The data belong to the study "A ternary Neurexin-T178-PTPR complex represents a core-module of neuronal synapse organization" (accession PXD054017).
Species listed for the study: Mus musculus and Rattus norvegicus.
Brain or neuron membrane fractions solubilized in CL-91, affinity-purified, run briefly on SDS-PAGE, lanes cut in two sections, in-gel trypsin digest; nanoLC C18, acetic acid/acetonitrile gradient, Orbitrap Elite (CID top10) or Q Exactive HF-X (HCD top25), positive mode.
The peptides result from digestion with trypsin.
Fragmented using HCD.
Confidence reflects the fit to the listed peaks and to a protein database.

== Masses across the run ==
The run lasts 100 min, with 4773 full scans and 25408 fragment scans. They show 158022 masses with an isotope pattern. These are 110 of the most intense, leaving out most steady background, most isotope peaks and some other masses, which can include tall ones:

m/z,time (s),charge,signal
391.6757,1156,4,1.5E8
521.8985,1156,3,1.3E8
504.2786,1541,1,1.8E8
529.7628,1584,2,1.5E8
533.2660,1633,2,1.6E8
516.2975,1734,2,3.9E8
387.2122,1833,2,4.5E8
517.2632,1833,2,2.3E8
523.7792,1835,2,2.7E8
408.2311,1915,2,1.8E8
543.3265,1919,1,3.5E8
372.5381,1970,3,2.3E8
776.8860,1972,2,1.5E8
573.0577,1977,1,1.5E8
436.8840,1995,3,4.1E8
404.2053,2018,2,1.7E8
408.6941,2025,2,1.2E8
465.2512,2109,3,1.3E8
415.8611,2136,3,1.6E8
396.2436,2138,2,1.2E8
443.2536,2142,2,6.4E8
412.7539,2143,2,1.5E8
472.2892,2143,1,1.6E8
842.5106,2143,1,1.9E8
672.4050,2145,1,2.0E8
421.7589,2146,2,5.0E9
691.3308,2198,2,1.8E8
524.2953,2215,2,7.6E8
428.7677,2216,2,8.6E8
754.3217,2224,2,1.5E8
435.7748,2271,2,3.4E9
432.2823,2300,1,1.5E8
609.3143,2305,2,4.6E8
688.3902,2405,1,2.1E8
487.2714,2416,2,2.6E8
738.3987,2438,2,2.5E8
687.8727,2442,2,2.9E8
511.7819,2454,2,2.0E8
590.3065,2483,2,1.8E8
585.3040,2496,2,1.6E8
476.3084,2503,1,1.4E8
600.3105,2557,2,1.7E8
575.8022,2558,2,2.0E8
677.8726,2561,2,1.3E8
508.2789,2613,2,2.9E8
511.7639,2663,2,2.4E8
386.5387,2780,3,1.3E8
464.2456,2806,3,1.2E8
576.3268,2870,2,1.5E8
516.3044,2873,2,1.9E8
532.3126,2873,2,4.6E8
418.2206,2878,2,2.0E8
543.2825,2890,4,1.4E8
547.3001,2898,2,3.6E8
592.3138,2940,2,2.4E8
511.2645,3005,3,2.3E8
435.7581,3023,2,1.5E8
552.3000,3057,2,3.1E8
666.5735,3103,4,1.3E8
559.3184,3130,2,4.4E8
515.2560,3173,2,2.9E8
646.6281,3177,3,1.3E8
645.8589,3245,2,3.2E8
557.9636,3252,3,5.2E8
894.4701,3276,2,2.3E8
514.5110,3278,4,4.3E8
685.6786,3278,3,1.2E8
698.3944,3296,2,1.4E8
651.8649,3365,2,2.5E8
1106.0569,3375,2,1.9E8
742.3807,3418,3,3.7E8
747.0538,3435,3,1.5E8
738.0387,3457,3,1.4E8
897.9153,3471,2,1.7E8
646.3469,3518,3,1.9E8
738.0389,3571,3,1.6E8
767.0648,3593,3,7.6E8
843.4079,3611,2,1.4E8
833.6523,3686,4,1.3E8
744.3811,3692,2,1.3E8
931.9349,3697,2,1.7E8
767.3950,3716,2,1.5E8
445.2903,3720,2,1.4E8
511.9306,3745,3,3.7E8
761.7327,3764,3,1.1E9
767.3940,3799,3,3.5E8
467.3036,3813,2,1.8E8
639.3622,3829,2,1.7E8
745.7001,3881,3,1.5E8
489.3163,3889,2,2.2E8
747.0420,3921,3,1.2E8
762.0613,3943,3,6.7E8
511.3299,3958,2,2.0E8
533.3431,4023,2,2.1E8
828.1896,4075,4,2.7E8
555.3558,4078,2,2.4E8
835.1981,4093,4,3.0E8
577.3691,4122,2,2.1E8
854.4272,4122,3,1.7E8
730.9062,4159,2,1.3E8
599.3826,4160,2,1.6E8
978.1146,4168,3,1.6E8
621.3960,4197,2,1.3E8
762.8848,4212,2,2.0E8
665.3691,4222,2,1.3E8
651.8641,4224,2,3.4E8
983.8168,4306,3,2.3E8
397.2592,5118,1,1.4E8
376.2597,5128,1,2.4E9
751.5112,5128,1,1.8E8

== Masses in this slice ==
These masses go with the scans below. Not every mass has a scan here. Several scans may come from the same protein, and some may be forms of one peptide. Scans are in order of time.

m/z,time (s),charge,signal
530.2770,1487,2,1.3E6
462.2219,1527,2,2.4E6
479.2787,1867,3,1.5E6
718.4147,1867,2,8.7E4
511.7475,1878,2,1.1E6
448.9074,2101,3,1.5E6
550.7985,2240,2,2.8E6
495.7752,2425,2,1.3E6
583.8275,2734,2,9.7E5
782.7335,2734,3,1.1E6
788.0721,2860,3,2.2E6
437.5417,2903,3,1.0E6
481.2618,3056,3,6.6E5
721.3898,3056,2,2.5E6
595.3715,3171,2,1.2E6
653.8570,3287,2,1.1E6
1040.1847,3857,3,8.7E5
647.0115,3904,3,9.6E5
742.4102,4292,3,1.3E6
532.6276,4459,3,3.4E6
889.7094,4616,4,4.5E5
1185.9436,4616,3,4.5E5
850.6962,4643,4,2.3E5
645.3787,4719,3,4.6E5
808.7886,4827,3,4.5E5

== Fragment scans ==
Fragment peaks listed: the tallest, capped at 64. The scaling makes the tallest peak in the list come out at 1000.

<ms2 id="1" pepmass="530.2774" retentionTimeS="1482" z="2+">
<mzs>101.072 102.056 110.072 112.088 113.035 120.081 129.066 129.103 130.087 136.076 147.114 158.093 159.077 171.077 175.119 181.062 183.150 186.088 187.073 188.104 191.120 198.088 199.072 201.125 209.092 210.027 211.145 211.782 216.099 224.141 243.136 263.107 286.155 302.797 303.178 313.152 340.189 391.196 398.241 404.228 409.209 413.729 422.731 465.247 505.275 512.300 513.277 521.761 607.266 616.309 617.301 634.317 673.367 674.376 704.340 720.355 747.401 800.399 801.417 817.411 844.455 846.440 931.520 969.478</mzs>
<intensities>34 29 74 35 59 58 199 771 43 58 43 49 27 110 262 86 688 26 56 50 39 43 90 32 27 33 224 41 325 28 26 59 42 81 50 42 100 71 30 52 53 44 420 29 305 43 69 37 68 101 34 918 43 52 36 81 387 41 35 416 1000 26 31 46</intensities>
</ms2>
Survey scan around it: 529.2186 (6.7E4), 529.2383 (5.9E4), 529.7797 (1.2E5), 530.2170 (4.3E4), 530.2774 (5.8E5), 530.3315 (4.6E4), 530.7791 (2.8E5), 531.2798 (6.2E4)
Top hit: TNPIETTGAR, 99%
Protein: Slit homolog 1 protein (Slit1, O88279, Rattus norvegicus)
Peak annotations: 175.12 -> y1, 303.18 -> y3, 404.23 -> y4, 505.28 -> y5, 634.32 -> y6, 747.40 -> y7, 844.46 -> y8, 422.73 -> y8^2, 216.10 -> b2, 313.15 -> b3, 158.09 -> y1-17, 286.16 -> y3-17, 616.31 -> y6-18, 413.73 -> y8-18^2, 198.09 -> b2-18, 199.07 -> b2-17, 409.21 -> b4-17, 188.10 -> a2, 521.76 -> precursor-17^2, 101.07 -> int(GA-28), 129.07 -> int(GA), 159.08 -> int(TG), 183.15 -> int(PI-28), 211.15 -> int(PI), 243.14 -> int(IE), 340.19 -> int(PIE), 102.06 -> Imm-E, 112.09 -> Imm-R-17

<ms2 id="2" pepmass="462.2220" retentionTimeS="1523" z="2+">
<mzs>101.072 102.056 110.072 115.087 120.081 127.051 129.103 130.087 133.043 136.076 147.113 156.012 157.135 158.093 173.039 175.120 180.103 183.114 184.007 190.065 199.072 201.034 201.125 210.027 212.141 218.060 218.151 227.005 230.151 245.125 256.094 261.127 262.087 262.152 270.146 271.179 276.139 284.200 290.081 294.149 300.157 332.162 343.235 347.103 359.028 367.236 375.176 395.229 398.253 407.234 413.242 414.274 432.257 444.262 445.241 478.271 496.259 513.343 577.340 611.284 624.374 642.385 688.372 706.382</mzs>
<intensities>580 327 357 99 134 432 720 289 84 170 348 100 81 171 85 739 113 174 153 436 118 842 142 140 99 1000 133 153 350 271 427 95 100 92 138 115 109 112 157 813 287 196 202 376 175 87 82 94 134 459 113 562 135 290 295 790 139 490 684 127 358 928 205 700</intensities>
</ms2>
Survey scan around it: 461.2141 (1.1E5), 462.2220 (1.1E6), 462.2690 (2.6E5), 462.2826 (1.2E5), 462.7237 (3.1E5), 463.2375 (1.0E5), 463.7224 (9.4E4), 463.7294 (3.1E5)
Top hit: GC[+57.0215]EVALM[+15.9949]K, 99%
Protein: Neurexin I (Nrxn1, H3BK41, Mus musculus)
Peak annotations: 147.11 -> y1, 294.15 -> y2, 407.23 -> y3, 478.27 -> y4, 577.34 -> y5, 706.38 -> y6, 218.06 -> b2, 347.10 -> b3, 129.10 -> y1-18, 130.09 -> y1-17, 230.15 -> y2-64, 276.14 -> y2-18, 343.24 -> y3-64, 414.27 -> y4-64, 513.34 -> y5-64, 642.39 -> y6-64, 688.37 -> y6-18, 190.07 -> a2, 284.20 -> int(VAL), 300.16 -> int(EVA), 332.16 -> int(ALM[+15.9949]), 413.24 -> int(EVAL), 102.06 -> Imm-E, 133.04 -> Imm-C(cam)

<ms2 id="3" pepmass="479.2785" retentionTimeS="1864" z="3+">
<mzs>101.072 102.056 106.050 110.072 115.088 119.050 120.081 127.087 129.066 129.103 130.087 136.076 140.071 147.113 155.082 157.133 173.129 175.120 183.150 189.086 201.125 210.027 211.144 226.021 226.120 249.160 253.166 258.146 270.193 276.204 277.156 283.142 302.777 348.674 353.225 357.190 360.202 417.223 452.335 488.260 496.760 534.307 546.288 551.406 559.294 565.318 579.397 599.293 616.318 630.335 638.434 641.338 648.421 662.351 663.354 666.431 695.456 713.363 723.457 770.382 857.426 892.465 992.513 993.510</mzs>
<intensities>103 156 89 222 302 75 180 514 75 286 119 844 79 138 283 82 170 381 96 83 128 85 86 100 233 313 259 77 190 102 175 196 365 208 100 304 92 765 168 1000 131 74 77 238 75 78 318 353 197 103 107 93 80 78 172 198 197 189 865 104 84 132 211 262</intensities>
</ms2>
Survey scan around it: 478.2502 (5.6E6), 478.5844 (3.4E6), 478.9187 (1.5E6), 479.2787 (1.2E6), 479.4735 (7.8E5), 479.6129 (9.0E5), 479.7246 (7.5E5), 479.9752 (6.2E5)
Top hit: LRPLVSGPQAGGQR, 99%
Protein: Lemur tyrosine kinase 3 (Lmtk3, A0ABK0M1V4, Rattus norvegicus)
Peak annotations: 175.12 -> y1, 360.20 -> y3, 417.22 -> y4, 488.26 -> y5, 616.32 -> y6, 713.36 -> y7, 357.19 -> y7^2, 770.38 -> y8, 857.43 -> y9, 270.19 -> b2, 579.40 -> b5, 666.43 -> b6, 723.46 -> b7, 599.29 -> y6-17, 348.67 -> y7-17^2, 253.17 -> b2-17, 127.09 -> b2-17^2, 648.42 -> b6-18, 353.23 -> b7-18^2, 551.41 -> a5, 638.43 -> a6, 695.46 -> a7, 129.07 -> int(AG), 155.08 -> int(GP), 183.15 -> int(PL-28), 211.14 -> int(PL), 226.12 -> int(PQ), 283.14 -> int(GPQ), 101.07 -> Imm-Q

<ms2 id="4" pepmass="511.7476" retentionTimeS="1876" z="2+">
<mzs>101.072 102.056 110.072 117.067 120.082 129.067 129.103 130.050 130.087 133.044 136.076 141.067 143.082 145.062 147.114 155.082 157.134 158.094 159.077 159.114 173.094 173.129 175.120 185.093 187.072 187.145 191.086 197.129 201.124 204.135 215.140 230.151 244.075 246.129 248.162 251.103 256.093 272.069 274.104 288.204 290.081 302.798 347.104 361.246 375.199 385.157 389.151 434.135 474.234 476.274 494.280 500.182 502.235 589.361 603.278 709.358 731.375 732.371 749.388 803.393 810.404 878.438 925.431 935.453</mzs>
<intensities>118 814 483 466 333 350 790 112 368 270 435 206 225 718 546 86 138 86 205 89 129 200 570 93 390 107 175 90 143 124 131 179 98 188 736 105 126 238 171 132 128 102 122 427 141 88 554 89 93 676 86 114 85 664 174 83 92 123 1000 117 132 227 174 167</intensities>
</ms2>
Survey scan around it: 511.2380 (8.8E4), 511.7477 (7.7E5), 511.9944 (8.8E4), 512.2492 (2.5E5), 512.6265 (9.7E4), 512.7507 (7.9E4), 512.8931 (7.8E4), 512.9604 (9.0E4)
Top hit: SGEC[+57.0215]IDITK, 99%
Protein: Very low-density lipoprotein receptor (Vldlr, P98166, Rattus norvegicus)
Peak annotations: 147.11 -> y1, 248.16 -> y2, 361.25 -> y3, 476.27 -> y4, 589.36 -> y5, 749.39 -> y6, 375.20 -> y6^2, 878.44 -> y7, 935.45 -> y8, 145.06 -> b2, 274.10 -> b3, 434.14 -> b4, 129.10 -> y1-18, 130.09 -> y1-17, 230.15 -> y2-18, 731.38 -> y6-18, 732.37 -> y6-17, 256.09 -> b3-18, 117.07 -> a2, 159.08 -> int(GE-28), 187.07 -> int(GE), 187.15 -> int(IT-28), 197.13 -> int(IT-18), 215.14 -> int(IT), 272.07 -> int(EC[+57.0215]-18), 290.08 -> int(EC[+57.0215]), 347.10 -> int(GEC[+57.0215]), 389.15 -> int(C[+57.0215]ID), 502.24 -> int(C[+57.0215]IDI), 102.06 -> Imm-E, 133.04 -> Imm-C(cam)

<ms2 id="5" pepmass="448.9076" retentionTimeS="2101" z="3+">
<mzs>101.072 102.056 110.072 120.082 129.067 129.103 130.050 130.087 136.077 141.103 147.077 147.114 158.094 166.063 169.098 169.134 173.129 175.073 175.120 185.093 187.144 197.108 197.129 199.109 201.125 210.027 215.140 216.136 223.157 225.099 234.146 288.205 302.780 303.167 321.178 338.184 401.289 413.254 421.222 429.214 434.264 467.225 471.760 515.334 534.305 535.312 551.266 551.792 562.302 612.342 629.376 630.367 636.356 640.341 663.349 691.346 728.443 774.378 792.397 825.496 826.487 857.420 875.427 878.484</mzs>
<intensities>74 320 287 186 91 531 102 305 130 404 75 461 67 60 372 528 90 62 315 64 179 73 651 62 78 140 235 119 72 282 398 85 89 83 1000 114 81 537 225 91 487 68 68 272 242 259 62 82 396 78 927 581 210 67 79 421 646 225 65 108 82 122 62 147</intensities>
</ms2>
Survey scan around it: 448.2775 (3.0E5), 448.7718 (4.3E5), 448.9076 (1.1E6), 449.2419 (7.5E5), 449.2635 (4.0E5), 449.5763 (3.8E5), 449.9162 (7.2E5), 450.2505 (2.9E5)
Top hit: ELSHLETTISSK, 99%
Protein: Tyrosine-protein phosphatase non-receptor type substrate 1 (Sirpa, P97710, Rattus norvegicus)
Peak annotations: 147.11 -> y1, 234.15 -> y2, 321.18 -> y3, 434.26 -> y4, 535.31 -> y5, 636.36 -> y6, 878.48 -> y8, 551.79 -> y10^2, 467.23 -> b4, 129.10 -> y1-18, 130.09 -> y1-17, 216.14 -> y2-18, 303.17 -> y3-18, 562.30 -> b5-18, 691.35 -> b6-18, 792.40 -> b7-18, 102.06 -> a1, 215.14 -> a2, 338.18 -> int(LSH), 110.07 -> Imm-H
Likely co-fragmented peptide: APVNNLIR, 2+, precursor 448.77. Ions: 169.10 -> b2, 175.12 -> y1, 288.21 -> y2, 401.29 -> y3, 515.33 -> y4, 629.38 -> y5, 728.44 -> y6, 825.50 -> y7

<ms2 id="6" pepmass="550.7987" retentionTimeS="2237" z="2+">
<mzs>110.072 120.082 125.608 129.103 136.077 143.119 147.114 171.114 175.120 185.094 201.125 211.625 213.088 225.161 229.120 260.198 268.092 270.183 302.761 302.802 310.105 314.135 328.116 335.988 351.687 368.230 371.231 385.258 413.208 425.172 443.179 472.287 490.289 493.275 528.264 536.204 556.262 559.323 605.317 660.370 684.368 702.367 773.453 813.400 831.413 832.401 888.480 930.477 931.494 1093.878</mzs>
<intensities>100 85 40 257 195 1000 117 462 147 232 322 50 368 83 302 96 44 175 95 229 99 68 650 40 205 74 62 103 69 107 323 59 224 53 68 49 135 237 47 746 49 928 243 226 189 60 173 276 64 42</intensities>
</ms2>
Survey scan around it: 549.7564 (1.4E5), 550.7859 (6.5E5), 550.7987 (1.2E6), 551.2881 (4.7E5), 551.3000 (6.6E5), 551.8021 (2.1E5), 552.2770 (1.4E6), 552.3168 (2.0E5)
Top hit: GIVEPDTEIK, 99%
Protein: Tyrosine-protein phosphatase non-receptor type substrate 1 (Sirpa, P97710, Rattus norvegicus)
Peak annotations: 147.11 -> y1, 260.20 -> y2, 490.29 -> y4, 605.32 -> y5, 702.37 -> y6, 351.69 -> y6^2, 831.41 -> y7, 930.48 -> y8, 171.11 -> b2, 270.18 -> b3, 129.10 -> y1-18, 371.23 -> y3-18, 813.40 -> y7-18, 143.12 -> a2, 201.13 -> int(VE-28), 229.12 -> int(VE), 314.14 -> int(PDT), 443.18 -> int(EPDT), 556.26 -> int(PDTEI)
Likely co-fragmented peptide: DPDITSSPIR, 2+, precursor 550.79. Ions: 175.12 -> y1, 213.09 -> b2, 328.12 -> b3, 385.26 -> y3, 472.29 -> y4, 559.32 -> y5, 660.37 -> y6, 773.45 -> y7, 888.48 -> y8

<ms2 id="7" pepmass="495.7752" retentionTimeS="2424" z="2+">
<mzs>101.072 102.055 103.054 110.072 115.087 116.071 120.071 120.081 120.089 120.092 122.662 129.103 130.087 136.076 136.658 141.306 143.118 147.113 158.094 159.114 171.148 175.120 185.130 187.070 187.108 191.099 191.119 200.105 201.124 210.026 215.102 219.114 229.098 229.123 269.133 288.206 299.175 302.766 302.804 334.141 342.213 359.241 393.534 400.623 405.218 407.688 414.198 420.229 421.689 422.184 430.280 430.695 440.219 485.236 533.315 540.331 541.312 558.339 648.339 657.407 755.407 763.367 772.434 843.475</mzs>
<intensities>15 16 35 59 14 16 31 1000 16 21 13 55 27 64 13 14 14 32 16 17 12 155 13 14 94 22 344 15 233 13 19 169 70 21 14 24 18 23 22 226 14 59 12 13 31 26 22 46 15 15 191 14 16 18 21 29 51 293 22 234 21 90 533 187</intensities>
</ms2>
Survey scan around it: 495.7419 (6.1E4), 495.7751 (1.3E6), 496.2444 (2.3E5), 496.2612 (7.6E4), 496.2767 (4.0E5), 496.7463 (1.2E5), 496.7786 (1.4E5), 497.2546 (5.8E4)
Top hit: FADVQAAIR, 99%
Protein: Plexin-D1 (Plxnd1, D4AA77, Rattus norvegicus)
Peak annotations: 175.12 -> y1, 288.21 -> y2, 359.24 -> y3, 430.28 -> y4, 558.34 -> y5, 657.41 -> y6, 772.43 -> y7, 843.48 -> y8, 219.11 -> b2, 334.14 -> b3, 158.09 -> y1-17, 342.21 -> y3-17, 541.31 -> y5-17, 755.41 -> y7-17, 191.12 -> a2, 185.13 -> int(AI), 187.07 -> int(AD), 187.11 -> int(DV-28), 200.11 -> int(QA), 215.10 -> int(DV), 299.18 -> int(VQA), 414.20 -> int(ADVQ), 101.07 -> Imm-Q, 120.08 -> Imm-F

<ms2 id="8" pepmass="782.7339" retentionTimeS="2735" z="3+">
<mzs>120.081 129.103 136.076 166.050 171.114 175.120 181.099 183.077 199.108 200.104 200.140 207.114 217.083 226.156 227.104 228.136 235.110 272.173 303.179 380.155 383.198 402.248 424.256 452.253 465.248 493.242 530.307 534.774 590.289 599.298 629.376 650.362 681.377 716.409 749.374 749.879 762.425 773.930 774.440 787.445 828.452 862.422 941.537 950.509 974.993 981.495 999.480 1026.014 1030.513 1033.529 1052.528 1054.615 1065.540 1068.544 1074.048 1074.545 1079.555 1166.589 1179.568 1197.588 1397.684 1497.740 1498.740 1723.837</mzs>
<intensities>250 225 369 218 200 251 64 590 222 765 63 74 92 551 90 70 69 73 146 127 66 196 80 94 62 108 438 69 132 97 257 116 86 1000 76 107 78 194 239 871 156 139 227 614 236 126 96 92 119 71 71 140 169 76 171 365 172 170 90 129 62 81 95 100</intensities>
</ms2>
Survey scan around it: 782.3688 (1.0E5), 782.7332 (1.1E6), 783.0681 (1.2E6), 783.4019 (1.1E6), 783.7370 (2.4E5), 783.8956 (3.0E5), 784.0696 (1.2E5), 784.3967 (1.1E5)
Top hit: AQPTPKPEPSFSEYASVQVQR, 99%
Protein: Tyrosine-protein phosphatase non-receptor type substrate 1 (Sirpa, P97710, Rattus norvegicus)
Peak annotations: 175.12 -> y1, 303.18 -> y2, 402.25 -> y3, 530.31 -> y4, 629.38 -> y5, 716.41 -> y6, 787.45 -> y7, 950.51 -> y8, 1079.56 -> y9, 1166.59 -> y10, 1497.74 -> y13, 749.37 -> y13^2, 1723.84 -> y15, 862.42 -> y15^2, 974.99 -> y17^2, 1074.05 -> y19^2, 200.10 -> b2, 1033.53 -> b10, 1065.54 -> y19-17^2, 183.08 -> b2-17, 171.11 -> int(PT-28), 181.10 -> int(PT-18), 199.11 -> int(PT), 200.14 -> int(VQ-28), 207.11 -> int(SF-28), 217.08 -> int(SE), 226.16 -> int(PK), 227.10 -> int(PE), 228.14 -> int(VQ), 235.11 -> int(SF), 424.26 -> int(PTPK), 452.25 -> int(PKPE), 120.08 -> Imm-F, 136.08 -> Imm-Y, 749.88 -> y13^2+i, 1074.55 -> y19^2+i, 1498.74 -> y13+i

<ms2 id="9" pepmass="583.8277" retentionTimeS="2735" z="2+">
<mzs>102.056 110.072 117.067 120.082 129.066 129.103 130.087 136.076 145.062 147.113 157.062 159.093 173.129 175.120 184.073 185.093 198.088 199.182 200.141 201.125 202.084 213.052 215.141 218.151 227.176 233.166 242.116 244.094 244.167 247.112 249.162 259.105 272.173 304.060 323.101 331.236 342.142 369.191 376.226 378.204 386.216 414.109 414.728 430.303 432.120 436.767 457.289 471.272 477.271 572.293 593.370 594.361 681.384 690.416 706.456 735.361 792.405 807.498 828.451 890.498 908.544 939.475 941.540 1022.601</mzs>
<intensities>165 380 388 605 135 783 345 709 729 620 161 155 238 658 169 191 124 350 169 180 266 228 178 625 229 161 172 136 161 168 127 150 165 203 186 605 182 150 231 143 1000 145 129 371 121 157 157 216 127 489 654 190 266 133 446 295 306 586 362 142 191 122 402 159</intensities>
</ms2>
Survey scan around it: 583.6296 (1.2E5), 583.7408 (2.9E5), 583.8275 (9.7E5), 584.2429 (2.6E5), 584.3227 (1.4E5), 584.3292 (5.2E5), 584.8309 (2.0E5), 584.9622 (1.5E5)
Top hit: SGGGTTLYVLAK, 99%
Protein: Tyrosine-protein phosphatase non-receptor type substrate 1 (Sirpa, P97710, Rattus norvegicus)
Peak annotations: 147.11 -> y1, 218.15 -> y2, 331.24 -> y3, 430.30 -> y4, 593.37 -> y5, 706.46 -> y6, 807.50 -> y7, 908.54 -> y8, 1022.60 -> y10, 145.06 -> b2, 202.08 -> b3, 259.11 -> b4, 129.10 -> y1-18, 130.09 -> y1-17, 200.14 -> y2-18, 201.13 -> y2-17, 184.07 -> b3-18, 342.14 -> b5-18, 117.07 -> a2, 376.23 -> int(LYV), 378.20 -> int(TLY), 477.27 -> int(TLYV), 136.08 -> Imm-Y

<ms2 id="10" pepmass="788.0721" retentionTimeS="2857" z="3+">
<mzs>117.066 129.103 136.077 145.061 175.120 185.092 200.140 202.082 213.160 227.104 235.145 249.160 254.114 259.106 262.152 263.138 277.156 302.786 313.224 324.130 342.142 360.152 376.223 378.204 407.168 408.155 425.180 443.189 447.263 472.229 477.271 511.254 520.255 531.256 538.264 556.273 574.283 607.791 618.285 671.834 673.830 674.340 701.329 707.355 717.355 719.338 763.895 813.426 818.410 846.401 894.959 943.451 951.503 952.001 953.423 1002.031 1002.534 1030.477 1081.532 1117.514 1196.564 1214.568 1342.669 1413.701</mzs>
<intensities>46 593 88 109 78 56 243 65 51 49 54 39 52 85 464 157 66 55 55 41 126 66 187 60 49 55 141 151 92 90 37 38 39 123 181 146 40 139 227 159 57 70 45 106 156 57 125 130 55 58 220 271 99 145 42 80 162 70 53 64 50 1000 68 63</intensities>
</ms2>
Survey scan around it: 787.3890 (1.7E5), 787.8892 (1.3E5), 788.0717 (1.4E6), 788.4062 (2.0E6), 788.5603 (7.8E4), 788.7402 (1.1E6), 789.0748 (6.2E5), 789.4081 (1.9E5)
Compared with scan 9, this peptide measures about 1195.55 Da heavier. Recurring here: that scan's b2, b3 and b4. Moved by the same mass: that scan's y1 to 1342.67 (y13 here), y2 to 1413.70 (y14 here).
Top hit: SGGGTTLYVLAKPSSPEVSGPDSR, 99%
Protein: Tyrosine-protein phosphatase non-receptor type substrate 1 (Sirpa, P97710, Rattus norvegicus)
Peak annotations: 175.12 -> y1, 262.15 -> y2, 531.26 -> y5, 618.29 -> y6, 717.36 -> y7, 846.40 -> y8, 943.45 -> y9, 472.23 -> y9^2, 1030.48 -> y10, 1117.51 -> y11, 1214.57 -> y12, 607.79 -> y12^2, 1342.67 -> y13, 671.83 -> y13^2, 1413.70 -> y14, 707.36 -> y14^2, 763.90 -> y15^2, 813.43 -> y16^2, 894.96 -> y17^2, 951.50 -> y18^2, 1002.03 -> y19^2, 145.06 -> b2, 202.08 -> b3, 259.11 -> b4, 360.15 -> b5, 574.28 -> b7, 1196.56 -> y12-18, 342.14 -> b5-18, 443.19 -> b6-18, 556.27 -> b7-18, 719.34 -> b8-18, 818.41 -> b9-18, 1002.53 -> b11-18, 117.07 -> a2, 185.09 -> int(PS), 200.14 -> int(AK), 213.16 -> int(VL), 227.10 -> int(PE), 235.15 -> int(YV-28), 249.16 -> int(LY-28), 263.14 -> int(YV), 277.16 -> int(LY), 313.22 -> int(LAK), 376.22 -> int(LYV), 378.20 -> int(TLY), 447.26 -> int(YVLA), 477.27 -> int(TLYV), 136.08 -> Imm-Y, 952.00 -> y18^2+i

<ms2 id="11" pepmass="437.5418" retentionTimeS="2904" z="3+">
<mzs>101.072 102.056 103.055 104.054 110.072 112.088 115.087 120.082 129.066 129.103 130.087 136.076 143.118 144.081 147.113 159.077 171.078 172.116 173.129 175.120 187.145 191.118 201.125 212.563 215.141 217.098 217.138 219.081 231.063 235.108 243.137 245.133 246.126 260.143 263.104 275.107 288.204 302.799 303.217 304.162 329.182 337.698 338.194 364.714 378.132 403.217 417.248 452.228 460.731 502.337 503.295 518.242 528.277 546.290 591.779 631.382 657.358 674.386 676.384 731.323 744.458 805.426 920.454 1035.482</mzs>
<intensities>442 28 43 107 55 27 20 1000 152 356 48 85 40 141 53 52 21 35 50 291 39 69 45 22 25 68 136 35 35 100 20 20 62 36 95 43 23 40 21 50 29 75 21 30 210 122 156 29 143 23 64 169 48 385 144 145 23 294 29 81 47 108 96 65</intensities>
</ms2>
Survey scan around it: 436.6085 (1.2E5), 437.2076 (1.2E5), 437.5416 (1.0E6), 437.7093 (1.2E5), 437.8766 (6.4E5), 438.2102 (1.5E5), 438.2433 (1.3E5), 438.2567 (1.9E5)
Top hit: GAFDDMKELER, 99%
Protein: Slit homolog 1 protein (Slit1, O88279, Rattus norvegicus)
Peak annotations: 175.12 -> y1, 304.16 -> y2, 417.25 -> y3, 546.29 -> y4, 674.39 -> y5, 337.70 -> y5^2, 805.43 -> y6, 403.22 -> y6^2, 920.45 -> y7, 460.73 -> y7^2, 1035.48 -> y8, 518.24 -> y8^2, 591.78 -> y9^2, 129.07 -> b2, 528.28 -> y4-18, 657.36 -> y5-17, 329.18 -> y5-17^2, 101.07 -> a2, 215.14 -> int(EL-28), 231.06 -> int(DD), 235.11 -> int(FD-28), 243.14 -> int(EL), 260.14 -> int(MK), 263.10 -> int(FD), 378.13 -> int(FDD), 102.06 -> Imm-E, 104.05 -> Imm-M, 112.09 -> Imm-R-17, 120.08 -> Imm-F

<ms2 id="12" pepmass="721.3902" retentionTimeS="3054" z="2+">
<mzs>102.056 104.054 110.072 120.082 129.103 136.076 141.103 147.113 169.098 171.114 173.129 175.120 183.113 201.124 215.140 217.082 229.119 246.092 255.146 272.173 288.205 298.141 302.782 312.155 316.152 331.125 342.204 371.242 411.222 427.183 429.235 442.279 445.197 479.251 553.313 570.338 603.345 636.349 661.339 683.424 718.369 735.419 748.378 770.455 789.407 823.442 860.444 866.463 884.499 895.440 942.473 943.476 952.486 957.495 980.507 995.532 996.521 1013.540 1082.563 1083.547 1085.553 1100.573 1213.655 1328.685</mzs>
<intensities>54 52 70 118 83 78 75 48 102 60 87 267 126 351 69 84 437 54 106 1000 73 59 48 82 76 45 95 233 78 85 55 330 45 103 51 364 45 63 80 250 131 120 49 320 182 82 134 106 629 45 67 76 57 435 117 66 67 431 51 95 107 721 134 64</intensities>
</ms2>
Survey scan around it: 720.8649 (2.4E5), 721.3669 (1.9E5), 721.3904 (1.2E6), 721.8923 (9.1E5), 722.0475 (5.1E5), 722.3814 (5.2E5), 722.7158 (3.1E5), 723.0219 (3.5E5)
Top hit: LDLSENSLQAVPR, 99%
Protein: Slit homolog 1 protein (Slit1, O88279, Rattus norvegicus)
Peak annotations: 175.12 -> y1, 272.17 -> y2, 371.24 -> y3, 442.28 -> y4, 570.34 -> y5, 683.42 -> y6, 770.46 -> y7, 884.50 -> y8, 1013.54 -> y9, 1100.57 -> y10, 1213.66 -> y11, 1328.69 -> y12, 229.12 -> b2, 342.20 -> b3, 429.24 -> b4, 255.15 -> y2-17, 553.31 -> y5-17, 995.53 -> y9-18, 996.52 -> y9-17, 1082.56 -> y10-18, 1083.55 -> y10-17, 411.22 -> b4-18, 201.12 -> a2, 171.11 -> int(AV), 217.08 -> int(SE), 298.14 -> int(DLS-18), 316.15 -> int(DLS), 331.13 -> int(SEN), 445.20 -> int(DLSE), 102.06 -> Imm-E
Likely co-fragmented peptide: GGLHTVAVMNVGAPAAGMNAAVR, 3+, precursor 722.05. Ions: 636.35 -> b7, 718.37 -> y7, 735.42 -> b8, 789.41 -> y8, 860.44 -> y9, 866.46 -> b9, 957.50 -> y10, 980.51 -> b10, 1085.55 -> y12

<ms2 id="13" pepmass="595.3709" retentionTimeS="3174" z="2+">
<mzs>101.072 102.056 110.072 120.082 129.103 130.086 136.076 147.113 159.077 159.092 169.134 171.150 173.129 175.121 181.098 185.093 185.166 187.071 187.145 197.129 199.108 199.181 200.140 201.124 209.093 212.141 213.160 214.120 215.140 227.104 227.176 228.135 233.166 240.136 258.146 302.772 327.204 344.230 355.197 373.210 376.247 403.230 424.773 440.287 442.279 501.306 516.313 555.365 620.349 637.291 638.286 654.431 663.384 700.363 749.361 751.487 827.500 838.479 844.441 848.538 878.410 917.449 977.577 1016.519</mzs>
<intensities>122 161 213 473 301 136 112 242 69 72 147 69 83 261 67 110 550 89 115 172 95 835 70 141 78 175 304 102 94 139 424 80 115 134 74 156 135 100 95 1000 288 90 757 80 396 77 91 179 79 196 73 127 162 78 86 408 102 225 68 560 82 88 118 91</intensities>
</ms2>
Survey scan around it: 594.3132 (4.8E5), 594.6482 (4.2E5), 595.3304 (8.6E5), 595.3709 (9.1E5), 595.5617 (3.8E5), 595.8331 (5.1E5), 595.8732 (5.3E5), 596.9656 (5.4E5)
Top hit: LVEPPVLPVAR, 99%
Protein: RCG59981 (Elfn2, A6HSL8, Rattus norvegicus)
Peak annotations: 175.12 -> y1, 442.28 -> y4, 555.37 -> y5, 654.43 -> y6, 751.49 -> y7, 376.25 -> y7^2, 848.54 -> y8, 424.77 -> y8^2, 977.58 -> y9, 213.16 -> b2, 827.50 -> b8-18, 185.17 -> a2, 102.06 -> Imm-E

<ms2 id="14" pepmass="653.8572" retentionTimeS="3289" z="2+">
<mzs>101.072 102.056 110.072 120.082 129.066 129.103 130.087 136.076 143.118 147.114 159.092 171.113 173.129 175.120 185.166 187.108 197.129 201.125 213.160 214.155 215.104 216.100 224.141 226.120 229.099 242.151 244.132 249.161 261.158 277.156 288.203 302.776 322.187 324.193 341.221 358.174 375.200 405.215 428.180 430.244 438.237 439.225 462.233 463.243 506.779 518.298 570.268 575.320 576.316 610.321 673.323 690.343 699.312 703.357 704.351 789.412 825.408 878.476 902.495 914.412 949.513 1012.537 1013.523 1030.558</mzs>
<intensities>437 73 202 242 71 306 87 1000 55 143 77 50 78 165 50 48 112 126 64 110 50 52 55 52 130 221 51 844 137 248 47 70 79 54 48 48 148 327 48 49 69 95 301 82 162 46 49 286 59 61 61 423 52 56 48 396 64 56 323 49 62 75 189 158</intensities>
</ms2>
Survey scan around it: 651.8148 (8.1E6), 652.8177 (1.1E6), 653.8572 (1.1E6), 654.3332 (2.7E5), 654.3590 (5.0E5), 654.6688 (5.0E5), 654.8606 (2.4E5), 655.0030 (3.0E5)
Top hit: YLQLVDLSNNK, 99%
Protein: Slit homolog 1 protein (Slit1, O88279, Rattus norvegicus)
Peak annotations: 147.11 -> y1, 261.16 -> y2, 375.20 -> y3, 462.23 -> y4, 575.32 -> y5, 690.34 -> y6, 789.41 -> y7, 902.50 -> y8, 1030.56 -> y9, 277.16 -> b2, 405.22 -> b3, 518.30 -> b4, 129.10 -> y1-18, 130.09 -> y1-17, 244.13 -> y2-17, 358.17 -> y3-17, 673.32 -> y6-17, 1012.54 -> y9-18, 1013.52 -> y9-17, 506.78 -> y9-18^2, 249.16 -> a2, 173.13 -> int(LS-28), 185.17 -> int(LV-28), 187.11 -> int(VD-28), 201.13 -> int(LS), 213.16 -> int(LV), 214.16 -> int(LQ-28), 215.10 -> int(VD), 242.15 -> int(LQ), 341.22 -> int(QLV), 101.07 -> Imm-Q, 136.08 -> Imm-Y

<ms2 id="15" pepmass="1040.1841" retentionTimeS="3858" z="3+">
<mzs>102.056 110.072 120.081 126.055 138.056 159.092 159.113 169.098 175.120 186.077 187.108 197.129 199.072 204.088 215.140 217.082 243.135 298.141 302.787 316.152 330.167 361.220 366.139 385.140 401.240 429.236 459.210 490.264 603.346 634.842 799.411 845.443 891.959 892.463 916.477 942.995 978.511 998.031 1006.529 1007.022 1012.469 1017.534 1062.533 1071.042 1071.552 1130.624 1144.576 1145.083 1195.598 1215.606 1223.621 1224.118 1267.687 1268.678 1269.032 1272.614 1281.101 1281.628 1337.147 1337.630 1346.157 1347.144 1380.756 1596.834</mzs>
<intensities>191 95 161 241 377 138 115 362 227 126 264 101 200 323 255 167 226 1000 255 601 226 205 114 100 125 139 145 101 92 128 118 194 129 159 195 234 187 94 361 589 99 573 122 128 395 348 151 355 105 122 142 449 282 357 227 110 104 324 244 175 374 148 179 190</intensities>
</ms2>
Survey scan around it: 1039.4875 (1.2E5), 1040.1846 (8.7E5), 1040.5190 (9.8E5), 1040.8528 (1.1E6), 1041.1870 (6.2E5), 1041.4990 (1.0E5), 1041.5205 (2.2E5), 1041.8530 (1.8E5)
Top hit: VSEIEDGTFEGATSVSELHLTANQLESVR, 99%
Protein: Slit homolog 1 protein (Slit1, O88279, Rattus norvegicus)
Peak annotations: 175.12 -> y1, 361.22 -> y3, 490.26 -> y4, 603.35 -> y5, 845.44 -> y7, 916.48 -> y8, 1017.53 -> y9, 1130.62 -> y10, 1267.69 -> y11, 1380.76 -> y12, 1596.83 -> y14, 891.96 -> y16^2, 1006.53 -> y19^2, 1071.04 -> y20^2, 1144.58 -> y21^2, 1223.62 -> y23^2, 187.11 -> b2, 316.15 -> b3, 429.24 -> b4, 1062.53 -> y20-17^2, 1272.61 -> y24-17^2, 1337.15 -> y25-17^2, 169.10 -> b2-18, 298.14 -> b3-18, 159.11 -> a2, 401.24 -> a4, 197.13 -> int(LT-18), 199.07 -> int(SE-18), 215.14 -> int(LT), 217.08 -> int(SE), 243.14 -> int(EI), 330.17 -> int(SEI), 459.21 -> int(SEIE), 102.06 -> Imm-E, 110.07 -> Imm-H, 120.08 -> Imm-F, 892.46 -> y16^2+i, 1007.02 -> y19^2+i, 1145.08 -> y21^2+i

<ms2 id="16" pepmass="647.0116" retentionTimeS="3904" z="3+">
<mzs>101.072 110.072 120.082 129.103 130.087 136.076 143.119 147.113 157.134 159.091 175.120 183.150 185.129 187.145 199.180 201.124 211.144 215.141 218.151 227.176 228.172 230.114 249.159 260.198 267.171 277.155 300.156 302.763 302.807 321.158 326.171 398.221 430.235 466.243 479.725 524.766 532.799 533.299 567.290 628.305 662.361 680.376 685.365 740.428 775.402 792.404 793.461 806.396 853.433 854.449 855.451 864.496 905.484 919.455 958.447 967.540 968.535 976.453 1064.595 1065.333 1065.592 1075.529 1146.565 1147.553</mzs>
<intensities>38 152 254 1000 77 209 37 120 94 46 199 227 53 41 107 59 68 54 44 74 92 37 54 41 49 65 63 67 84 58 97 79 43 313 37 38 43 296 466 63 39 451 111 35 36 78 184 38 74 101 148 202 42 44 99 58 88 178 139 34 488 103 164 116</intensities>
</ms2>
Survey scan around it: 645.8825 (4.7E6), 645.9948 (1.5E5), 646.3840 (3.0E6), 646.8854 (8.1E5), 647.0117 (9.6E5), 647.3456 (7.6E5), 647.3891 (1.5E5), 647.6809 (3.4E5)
Top hit: IFHTEFGSGVAILTGAYR, 99%
Protein: Vacuolar protein sorting-associated protein 16 homolog (Vps16, Q920Q4, Mus musculus)
Peak annotations: 175.12 -> y1, 466.24 -> y4, 567.29 -> y5, 680.38 -> y6, 793.46 -> y7, 864.50 -> y8, 398.22 -> b3, 628.31 -> b5, 976.45 -> b9, 1075.53 -> b10, 1146.57 -> b11, 321.16 -> y2-17, 662.36 -> y6-18, 958.45 -> b9-18, 479.73 -> b9-18^2, 157.13 -> int(AI-28), 185.13 -> int(AI), 187.15 -> int(LT-28), 199.18 -> int(IL-28), 215.14 -> int(LT), 227.18 -> int(IL), 230.11 -> int(TGA), 110.07 -> Imm-H, 120.08 -> Imm-F, 136.08 -> Imm-Y

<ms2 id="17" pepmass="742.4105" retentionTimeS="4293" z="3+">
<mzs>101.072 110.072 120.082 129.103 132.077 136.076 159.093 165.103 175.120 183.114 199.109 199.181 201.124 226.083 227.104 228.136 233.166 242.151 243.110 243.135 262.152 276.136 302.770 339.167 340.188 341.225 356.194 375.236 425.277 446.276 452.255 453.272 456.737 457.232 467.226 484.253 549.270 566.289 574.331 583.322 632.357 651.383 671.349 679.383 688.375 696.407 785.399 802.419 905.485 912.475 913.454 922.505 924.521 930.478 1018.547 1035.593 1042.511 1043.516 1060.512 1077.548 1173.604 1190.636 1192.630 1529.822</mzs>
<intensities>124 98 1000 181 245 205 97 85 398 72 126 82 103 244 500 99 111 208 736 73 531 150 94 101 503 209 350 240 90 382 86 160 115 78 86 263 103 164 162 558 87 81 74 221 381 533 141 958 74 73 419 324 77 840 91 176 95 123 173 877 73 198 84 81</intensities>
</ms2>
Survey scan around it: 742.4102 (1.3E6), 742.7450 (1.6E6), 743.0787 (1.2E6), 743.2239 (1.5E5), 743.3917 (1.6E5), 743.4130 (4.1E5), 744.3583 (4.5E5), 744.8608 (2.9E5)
Top hit: NQLQVLPELLFQNNQALSR, 99%
Protein: Slit homolog 1 protein (Slit1, O88279, Rattus norvegicus)
Peak annotations: 175.12 -> y1, 262.15 -> y2, 375.24 -> y3, 446.28 -> y4, 574.33 -> y5, 688.38 -> y6, 802.42 -> y7, 930.48 -> y8, 1077.55 -> y9, 1190.64 -> y10, 1529.82 -> y13, 243.11 -> b2, 356.19 -> b3, 484.25 -> b4, 583.32 -> b5, 696.41 -> b6, 922.51 -> b8, 1035.59 -> b9, 671.35 -> y6-17, 785.40 -> y7-17, 912.48 -> y8-18, 913.45 -> y8-17, 456.74 -> y8-18^2, 457.23 -> y8-17^2, 1060.51 -> y9-17, 1173.60 -> y10-17, 226.08 -> b2-17, 339.17 -> b3-17, 467.23 -> b4-17, 566.29 -> b5-17, 679.38 -> b6-17, 905.49 -> b8-17, 183.11 -> int(LS-18), 199.11 -> int(PE-28), 201.12 -> int(LS), 227.10 -> int(PE), 228.14 -> int(QV), 242.15 -> int(QL), 243.14 -> int(EL), 276.14 -> int(FQ), 340.19 -> int(LPE), 453.27 -> int(LPEL), 101.07 -> Imm-Q, 120.08 -> Imm-F

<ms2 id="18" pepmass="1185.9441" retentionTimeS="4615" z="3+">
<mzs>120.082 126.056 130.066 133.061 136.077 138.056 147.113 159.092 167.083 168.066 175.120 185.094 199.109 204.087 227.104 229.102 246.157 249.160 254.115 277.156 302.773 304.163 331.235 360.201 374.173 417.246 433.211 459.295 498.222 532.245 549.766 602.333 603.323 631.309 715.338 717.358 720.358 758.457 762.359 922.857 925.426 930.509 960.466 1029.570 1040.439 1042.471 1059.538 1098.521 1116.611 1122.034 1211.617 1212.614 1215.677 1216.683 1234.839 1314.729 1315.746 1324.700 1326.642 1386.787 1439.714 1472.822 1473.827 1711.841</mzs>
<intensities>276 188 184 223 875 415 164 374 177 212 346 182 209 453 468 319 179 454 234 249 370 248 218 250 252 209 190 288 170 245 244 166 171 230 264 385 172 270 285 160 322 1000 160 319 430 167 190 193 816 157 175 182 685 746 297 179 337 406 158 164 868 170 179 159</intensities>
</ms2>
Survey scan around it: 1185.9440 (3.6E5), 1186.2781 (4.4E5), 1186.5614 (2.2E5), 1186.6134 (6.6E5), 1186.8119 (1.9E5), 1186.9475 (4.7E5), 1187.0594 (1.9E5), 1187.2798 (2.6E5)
Top hit: TGPESSRPNTALLDPSSPEFSAVVSVGDWLQAIK, 90%
Protein: receptor protein-tyrosine kinase (Epha4, D3ZZK3, Rattus norvegicus)
Peak annotations: 147.11 -> y1, 331.24 -> y3, 459.30 -> y4, 758.46 -> y6, 930.51 -> y8, 1029.57 -> y9, 1116.61 -> y10, 1215.68 -> y11, 1314.73 -> y12, 1472.82 -> y14, 715.34 -> b7, 1098.52 -> b11, 549.77 -> b11^2, 1211.62 -> b12, 1324.70 -> b13, 1439.71 -> b14, 720.36 -> b14^2, 960.47 -> b19-17^2, 374.17 -> int(PEF), 498.22 -> int(PSSPE), 532.25 -> int(PEFSA), 631.31 -> int(PEFSAV), 120.08 -> Imm-F, 159.09 -> Imm-W, 1212.61 -> b12+i, 1216.68 -> y11+i, 1473.83 -> y14+i

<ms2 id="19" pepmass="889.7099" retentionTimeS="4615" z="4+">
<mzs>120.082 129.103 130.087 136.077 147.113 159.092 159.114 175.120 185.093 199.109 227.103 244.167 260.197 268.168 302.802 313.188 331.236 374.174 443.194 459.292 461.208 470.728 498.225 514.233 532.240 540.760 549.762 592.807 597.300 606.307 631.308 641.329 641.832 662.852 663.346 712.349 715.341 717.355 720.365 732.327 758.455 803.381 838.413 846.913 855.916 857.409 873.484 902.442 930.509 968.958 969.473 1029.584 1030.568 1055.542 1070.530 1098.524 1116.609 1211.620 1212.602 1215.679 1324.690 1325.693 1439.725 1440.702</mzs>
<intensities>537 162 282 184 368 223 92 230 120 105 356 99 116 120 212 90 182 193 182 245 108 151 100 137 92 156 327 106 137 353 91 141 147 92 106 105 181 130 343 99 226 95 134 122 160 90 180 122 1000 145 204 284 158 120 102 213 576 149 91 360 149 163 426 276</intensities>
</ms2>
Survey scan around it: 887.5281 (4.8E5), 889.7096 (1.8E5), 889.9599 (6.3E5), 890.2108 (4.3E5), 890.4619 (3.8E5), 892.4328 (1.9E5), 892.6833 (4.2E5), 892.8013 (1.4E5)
The same neutral mass as scan 18, at another charge and at about the same time. Shared peaks include that scan's y1, y3, y4, y6, y8, y9, y10 and y11.
Top hit: TGPESSRPNTALLDPSSPEFSAVVSVGDWLQAIK, 99%
Protein: receptor protein-tyrosine kinase (Epha4, D3ZZK3, Rattus norvegicus)
Peak annotations: 147.11 -> y1, 260.20 -> y2, 331.24 -> y3, 459.29 -> y4, 758.46 -> y6, 873.48 -> y7, 930.51 -> y8, 1029.58 -> y9, 1116.61 -> y10, 1215.68 -> y11, 715.34 -> b7, 1098.52 -> b11, 549.76 -> b11^2, 1211.62 -> b12, 606.31 -> b12^2, 1324.69 -> b13, 662.85 -> b13^2, 1439.73 -> b14, 720.37 -> b14^2, 855.92 -> b17^2, 968.96 -> b19^2, 129.10 -> y1-18, 130.09 -> y1-17, 540.76 -> b11-18^2, 597.30 -> b12-18^2, 846.91 -> b17-18^2, 1070.53 -> a11, 185.09 -> int(PS), 199.11 -> int(PE-28), 227.10 -> int(PE), 313.19 -> int(LQA), 374.17 -> int(PEF), 461.21 -> int(SPEF), 498.23 -> int(PSSPE), 532.24 -> int(PEFSA), 631.31 -> int(PEFSAV), 120.08 -> Imm-F, 159.09 -> Imm-W, 1325.69 -> b13+i

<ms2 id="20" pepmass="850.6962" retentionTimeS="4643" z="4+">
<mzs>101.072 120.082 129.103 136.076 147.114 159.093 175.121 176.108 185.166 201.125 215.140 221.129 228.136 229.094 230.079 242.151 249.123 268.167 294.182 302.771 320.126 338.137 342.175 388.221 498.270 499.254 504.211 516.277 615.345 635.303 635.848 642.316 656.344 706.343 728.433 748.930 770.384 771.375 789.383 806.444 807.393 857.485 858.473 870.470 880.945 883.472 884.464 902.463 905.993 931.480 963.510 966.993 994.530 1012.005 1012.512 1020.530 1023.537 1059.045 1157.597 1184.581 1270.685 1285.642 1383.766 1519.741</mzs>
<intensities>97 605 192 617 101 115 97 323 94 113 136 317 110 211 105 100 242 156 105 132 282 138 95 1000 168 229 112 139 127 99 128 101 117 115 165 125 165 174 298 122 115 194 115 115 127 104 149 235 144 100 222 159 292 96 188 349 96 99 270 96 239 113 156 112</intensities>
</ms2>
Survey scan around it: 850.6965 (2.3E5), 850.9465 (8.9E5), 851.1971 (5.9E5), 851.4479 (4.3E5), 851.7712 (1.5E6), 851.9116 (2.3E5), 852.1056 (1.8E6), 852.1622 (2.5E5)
Top hit: FTGSELATLVNNLNDAQDIIIYHELVQPSGK, 99%
Protein: Very low-density lipoprotein receptor (Vldlr, P98166, Rattus norvegicus)
Peak annotations: 147.11 -> y1, 388.22 -> y4, 516.28 -> y5, 615.35 -> y6, 728.43 -> y7, 857.49 -> y8, 994.53 -> y9, 1157.60 -> y10, 1270.69 -> y11, 635.85 -> y11^2, 1383.77 -> y12, 748.93 -> y13^2, 806.44 -> y14^2, 870.47 -> y15^2, 905.99 -> y16^2, 963.51 -> y17^2, 1020.53 -> y18^2, 249.12 -> b2, 635.30 -> b6, 706.34 -> b7, 807.39 -> b8, 129.10 -> y1-18, 498.27 -> y5-18, 499.25 -> y5-17, 1012.01 -> y18-17^2, 504.21 -> b5-18, 789.38 -> b8-18, 902.46 -> b9-18, 221.13 -> a2, 215.14 -> int(TL), 228.14 -> int(NL), 229.09 -> int(NN), 230.08 -> int(ND), 101.07 -> Imm-Q, 120.08 -> Imm-F, 136.08 -> Imm-Y, 1012.51 -> y18-17^2+i

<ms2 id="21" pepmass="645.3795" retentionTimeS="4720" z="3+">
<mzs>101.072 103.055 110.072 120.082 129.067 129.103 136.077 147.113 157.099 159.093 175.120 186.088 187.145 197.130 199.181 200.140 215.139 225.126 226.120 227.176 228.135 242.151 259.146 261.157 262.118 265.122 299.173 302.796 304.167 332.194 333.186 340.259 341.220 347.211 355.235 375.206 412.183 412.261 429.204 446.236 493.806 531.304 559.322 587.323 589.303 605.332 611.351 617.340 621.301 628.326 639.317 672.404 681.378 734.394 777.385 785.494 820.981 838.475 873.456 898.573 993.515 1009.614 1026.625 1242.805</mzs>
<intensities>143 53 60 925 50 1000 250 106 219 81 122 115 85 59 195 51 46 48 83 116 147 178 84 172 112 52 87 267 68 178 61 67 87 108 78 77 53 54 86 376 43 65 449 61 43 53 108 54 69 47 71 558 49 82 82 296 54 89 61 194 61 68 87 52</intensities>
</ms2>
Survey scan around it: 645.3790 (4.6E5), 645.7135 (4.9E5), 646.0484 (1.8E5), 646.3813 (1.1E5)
Top hit: GVFGGLYTLQLLLLNANK, 99%
Protein: Slit homolog 1 protein (Slit1, O88279, Rattus norvegicus)
Peak annotations: 147.11 -> y1, 261.16 -> y2, 332.19 -> y3, 446.24 -> y4, 559.32 -> y5, 672.40 -> y6, 785.49 -> y7, 898.57 -> y8, 1026.63 -> y9, 157.10 -> b2, 304.17 -> b3, 429.20 -> y4-17, 1009.61 -> y9-17, 777.39 -> b8-18, 129.10 -> a2, 186.09 -> int(NA), 187.15 -> int(TL-28), 197.13 -> int(TL-18), 199.18 -> int(LL-28), 200.14 -> int(LN-28), 215.14 -> int(TL), 227.18 -> int(LL), 228.14 -> int(LN), 242.15 -> int(LQ), 262.12 -> int(FGG), 265.12 -> int(YT), 299.17 -> int(LNA), 340.26 -> int(LLL), 341.22 -> int(LLN), 355.24 -> int(LQL), 375.21 -> int(FGGL), 101.07 -> Imm-Q, 120.08 -> Imm-F, 136.08 -> Imm-Y

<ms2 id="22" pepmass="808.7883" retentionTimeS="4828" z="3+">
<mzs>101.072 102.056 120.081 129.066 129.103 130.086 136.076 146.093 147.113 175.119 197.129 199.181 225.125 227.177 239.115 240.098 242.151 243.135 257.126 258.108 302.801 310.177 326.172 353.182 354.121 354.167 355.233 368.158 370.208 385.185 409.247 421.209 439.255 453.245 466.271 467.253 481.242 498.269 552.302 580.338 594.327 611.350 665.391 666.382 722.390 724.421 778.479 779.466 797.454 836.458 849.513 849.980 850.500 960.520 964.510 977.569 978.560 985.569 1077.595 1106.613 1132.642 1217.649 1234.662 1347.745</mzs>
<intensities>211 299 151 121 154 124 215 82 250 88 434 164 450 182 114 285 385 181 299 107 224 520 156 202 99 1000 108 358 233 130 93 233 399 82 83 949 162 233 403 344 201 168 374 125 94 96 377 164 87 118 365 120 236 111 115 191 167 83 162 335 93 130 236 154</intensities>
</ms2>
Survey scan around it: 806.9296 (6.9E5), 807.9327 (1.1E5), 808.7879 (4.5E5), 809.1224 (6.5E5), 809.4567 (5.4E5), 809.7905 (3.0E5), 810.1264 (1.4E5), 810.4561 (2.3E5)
Top hit: [-17.0265]-QLEILQQQLLQEQALLLEYK, 99%
Protein: non-specific serine/threonine protein kinase (Mink1, A0A0G2JV77, Rattus norvegicus)
Peak annotations: 147.11 -> y1, 310.18 -> y2, 552.30 -> y4, 665.39 -> y5, 778.48 -> y6, 849.51 -> y7, 977.57 -> y8, 1106.61 -> y9, 1234.66 -> y10, 1347.75 -> y11, 225.13 -> b2, 354.17 -> b3, 467.25 -> b4, 580.34 -> b5, 836.46 -> b7, 964.51 -> b8, 1077.60 -> b9, 129.10 -> y1-18, 130.09 -> y1-17, 421.21 -> y3-18, 1217.65 -> y10-17, 849.98 -> y14-18^2, 197.13 -> a2, 326.17 -> a3, 439.26 -> a4, 199.18 -> int(IL-28), 227.18 -> int(IL), 240.10 -> int(QE-18), 242.15 -> int(LQ), 243.14 -> int(LE), 257.13 -> int(QQ), 258.11 -> int(QE), 355.23 -> int(ILQ), 370.21 -> int(LQQ), 385.19 -> int(QQQ), 498.27 -> int(LQQQ), 101.07 -> Imm-Q, 102.06 -> Imm-E, 136.08 -> Imm-Y

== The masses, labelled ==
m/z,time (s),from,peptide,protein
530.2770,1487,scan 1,TNPIETTGAR,Slit1
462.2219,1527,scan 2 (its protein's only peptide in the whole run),GC[+57.0215]EVALM[+15.9949]K,Nrxn1 (rests on one peptide)
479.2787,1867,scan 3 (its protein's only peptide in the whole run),LRPLVSGPQAGGQR,Lmtk3 (rests on one peptide)
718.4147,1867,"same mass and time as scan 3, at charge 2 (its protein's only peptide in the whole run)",LRPLVSGPQAGGQR,Lmtk3 (rests on one peptide)
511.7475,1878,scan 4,SGEC[+57.0215]IDITK,Vldlr
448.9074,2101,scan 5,ELSHLETTISSK,Sirpa
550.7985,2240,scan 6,GIVEPDTEIK,Sirpa
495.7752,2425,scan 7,FADVQAAIR,Plxnd1
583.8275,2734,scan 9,SGGGTTLYVLAK,Sirpa
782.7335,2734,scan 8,AQPTPKPEPSFSEYASVQVQR,Sirpa
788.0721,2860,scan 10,SGGGTTLYVLAKPSSPEVSGPDSR,Sirpa
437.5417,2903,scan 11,GAFDDMKELER,Slit1
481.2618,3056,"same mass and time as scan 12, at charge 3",LDLSENSLQAVPR,Slit1
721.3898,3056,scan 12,LDLSENSLQAVPR,Slit1
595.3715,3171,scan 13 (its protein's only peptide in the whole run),LVEPPVLPVAR,Elfn2 (rests on one peptide)
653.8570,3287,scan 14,YLQLVDLSNNK,Slit1
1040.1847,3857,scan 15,VSEIEDGTFEGATSVSELHLTANQLESVR,Slit1
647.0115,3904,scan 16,IFHTEFGSGVAILTGAYR,Vps16
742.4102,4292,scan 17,NQLQVLPELLFQNNQALSR,Slit1
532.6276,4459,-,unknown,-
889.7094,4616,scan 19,TGPESSRPNTALLDPSSPEFSAVVSVGDWLQAIK,Epha4
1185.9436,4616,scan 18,TGPESSRPNTALLDPSSPEFSAVVSVGDWLQAIK,Epha4
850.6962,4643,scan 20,FTGSELATLVNNLNDAQDIIIYHELVQPSGK,Vldlr
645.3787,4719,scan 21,GVFGGLYTLQLLLLNANK,Slit1
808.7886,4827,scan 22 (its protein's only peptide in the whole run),[-17.0265]-QLEILQQQLLQEQALLLEYK,Mink1 (rests on one peptide)

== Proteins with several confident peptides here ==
- Scans 1, 11, 12, 14, 15, 17 and 21: 7 peptides of Slit homolog 1 protein (Slit1, O88279, Rattus norvegicus). These scans cover residues 103-113, 119-150, 375-392, 456-465, 577-605 and 785-795 of its 1531 residues.
- Scans 4 and 20: 2 peptides of Very low-density lipoprotein receptor (Vldlr, P98166, Rattus norvegicus). These scans cover residues 328-336 and 673-703 of its 873 residues.
- Scans 5, 6, 8, 9 and 10: 5 peptides of Tyrosine-protein phosphatase non-receptor type substrate 1 (Sirpa, P97710, Rattus norvegicus). These scans cover residues 128-161, 192-203 and 488-508 of its 509 residues.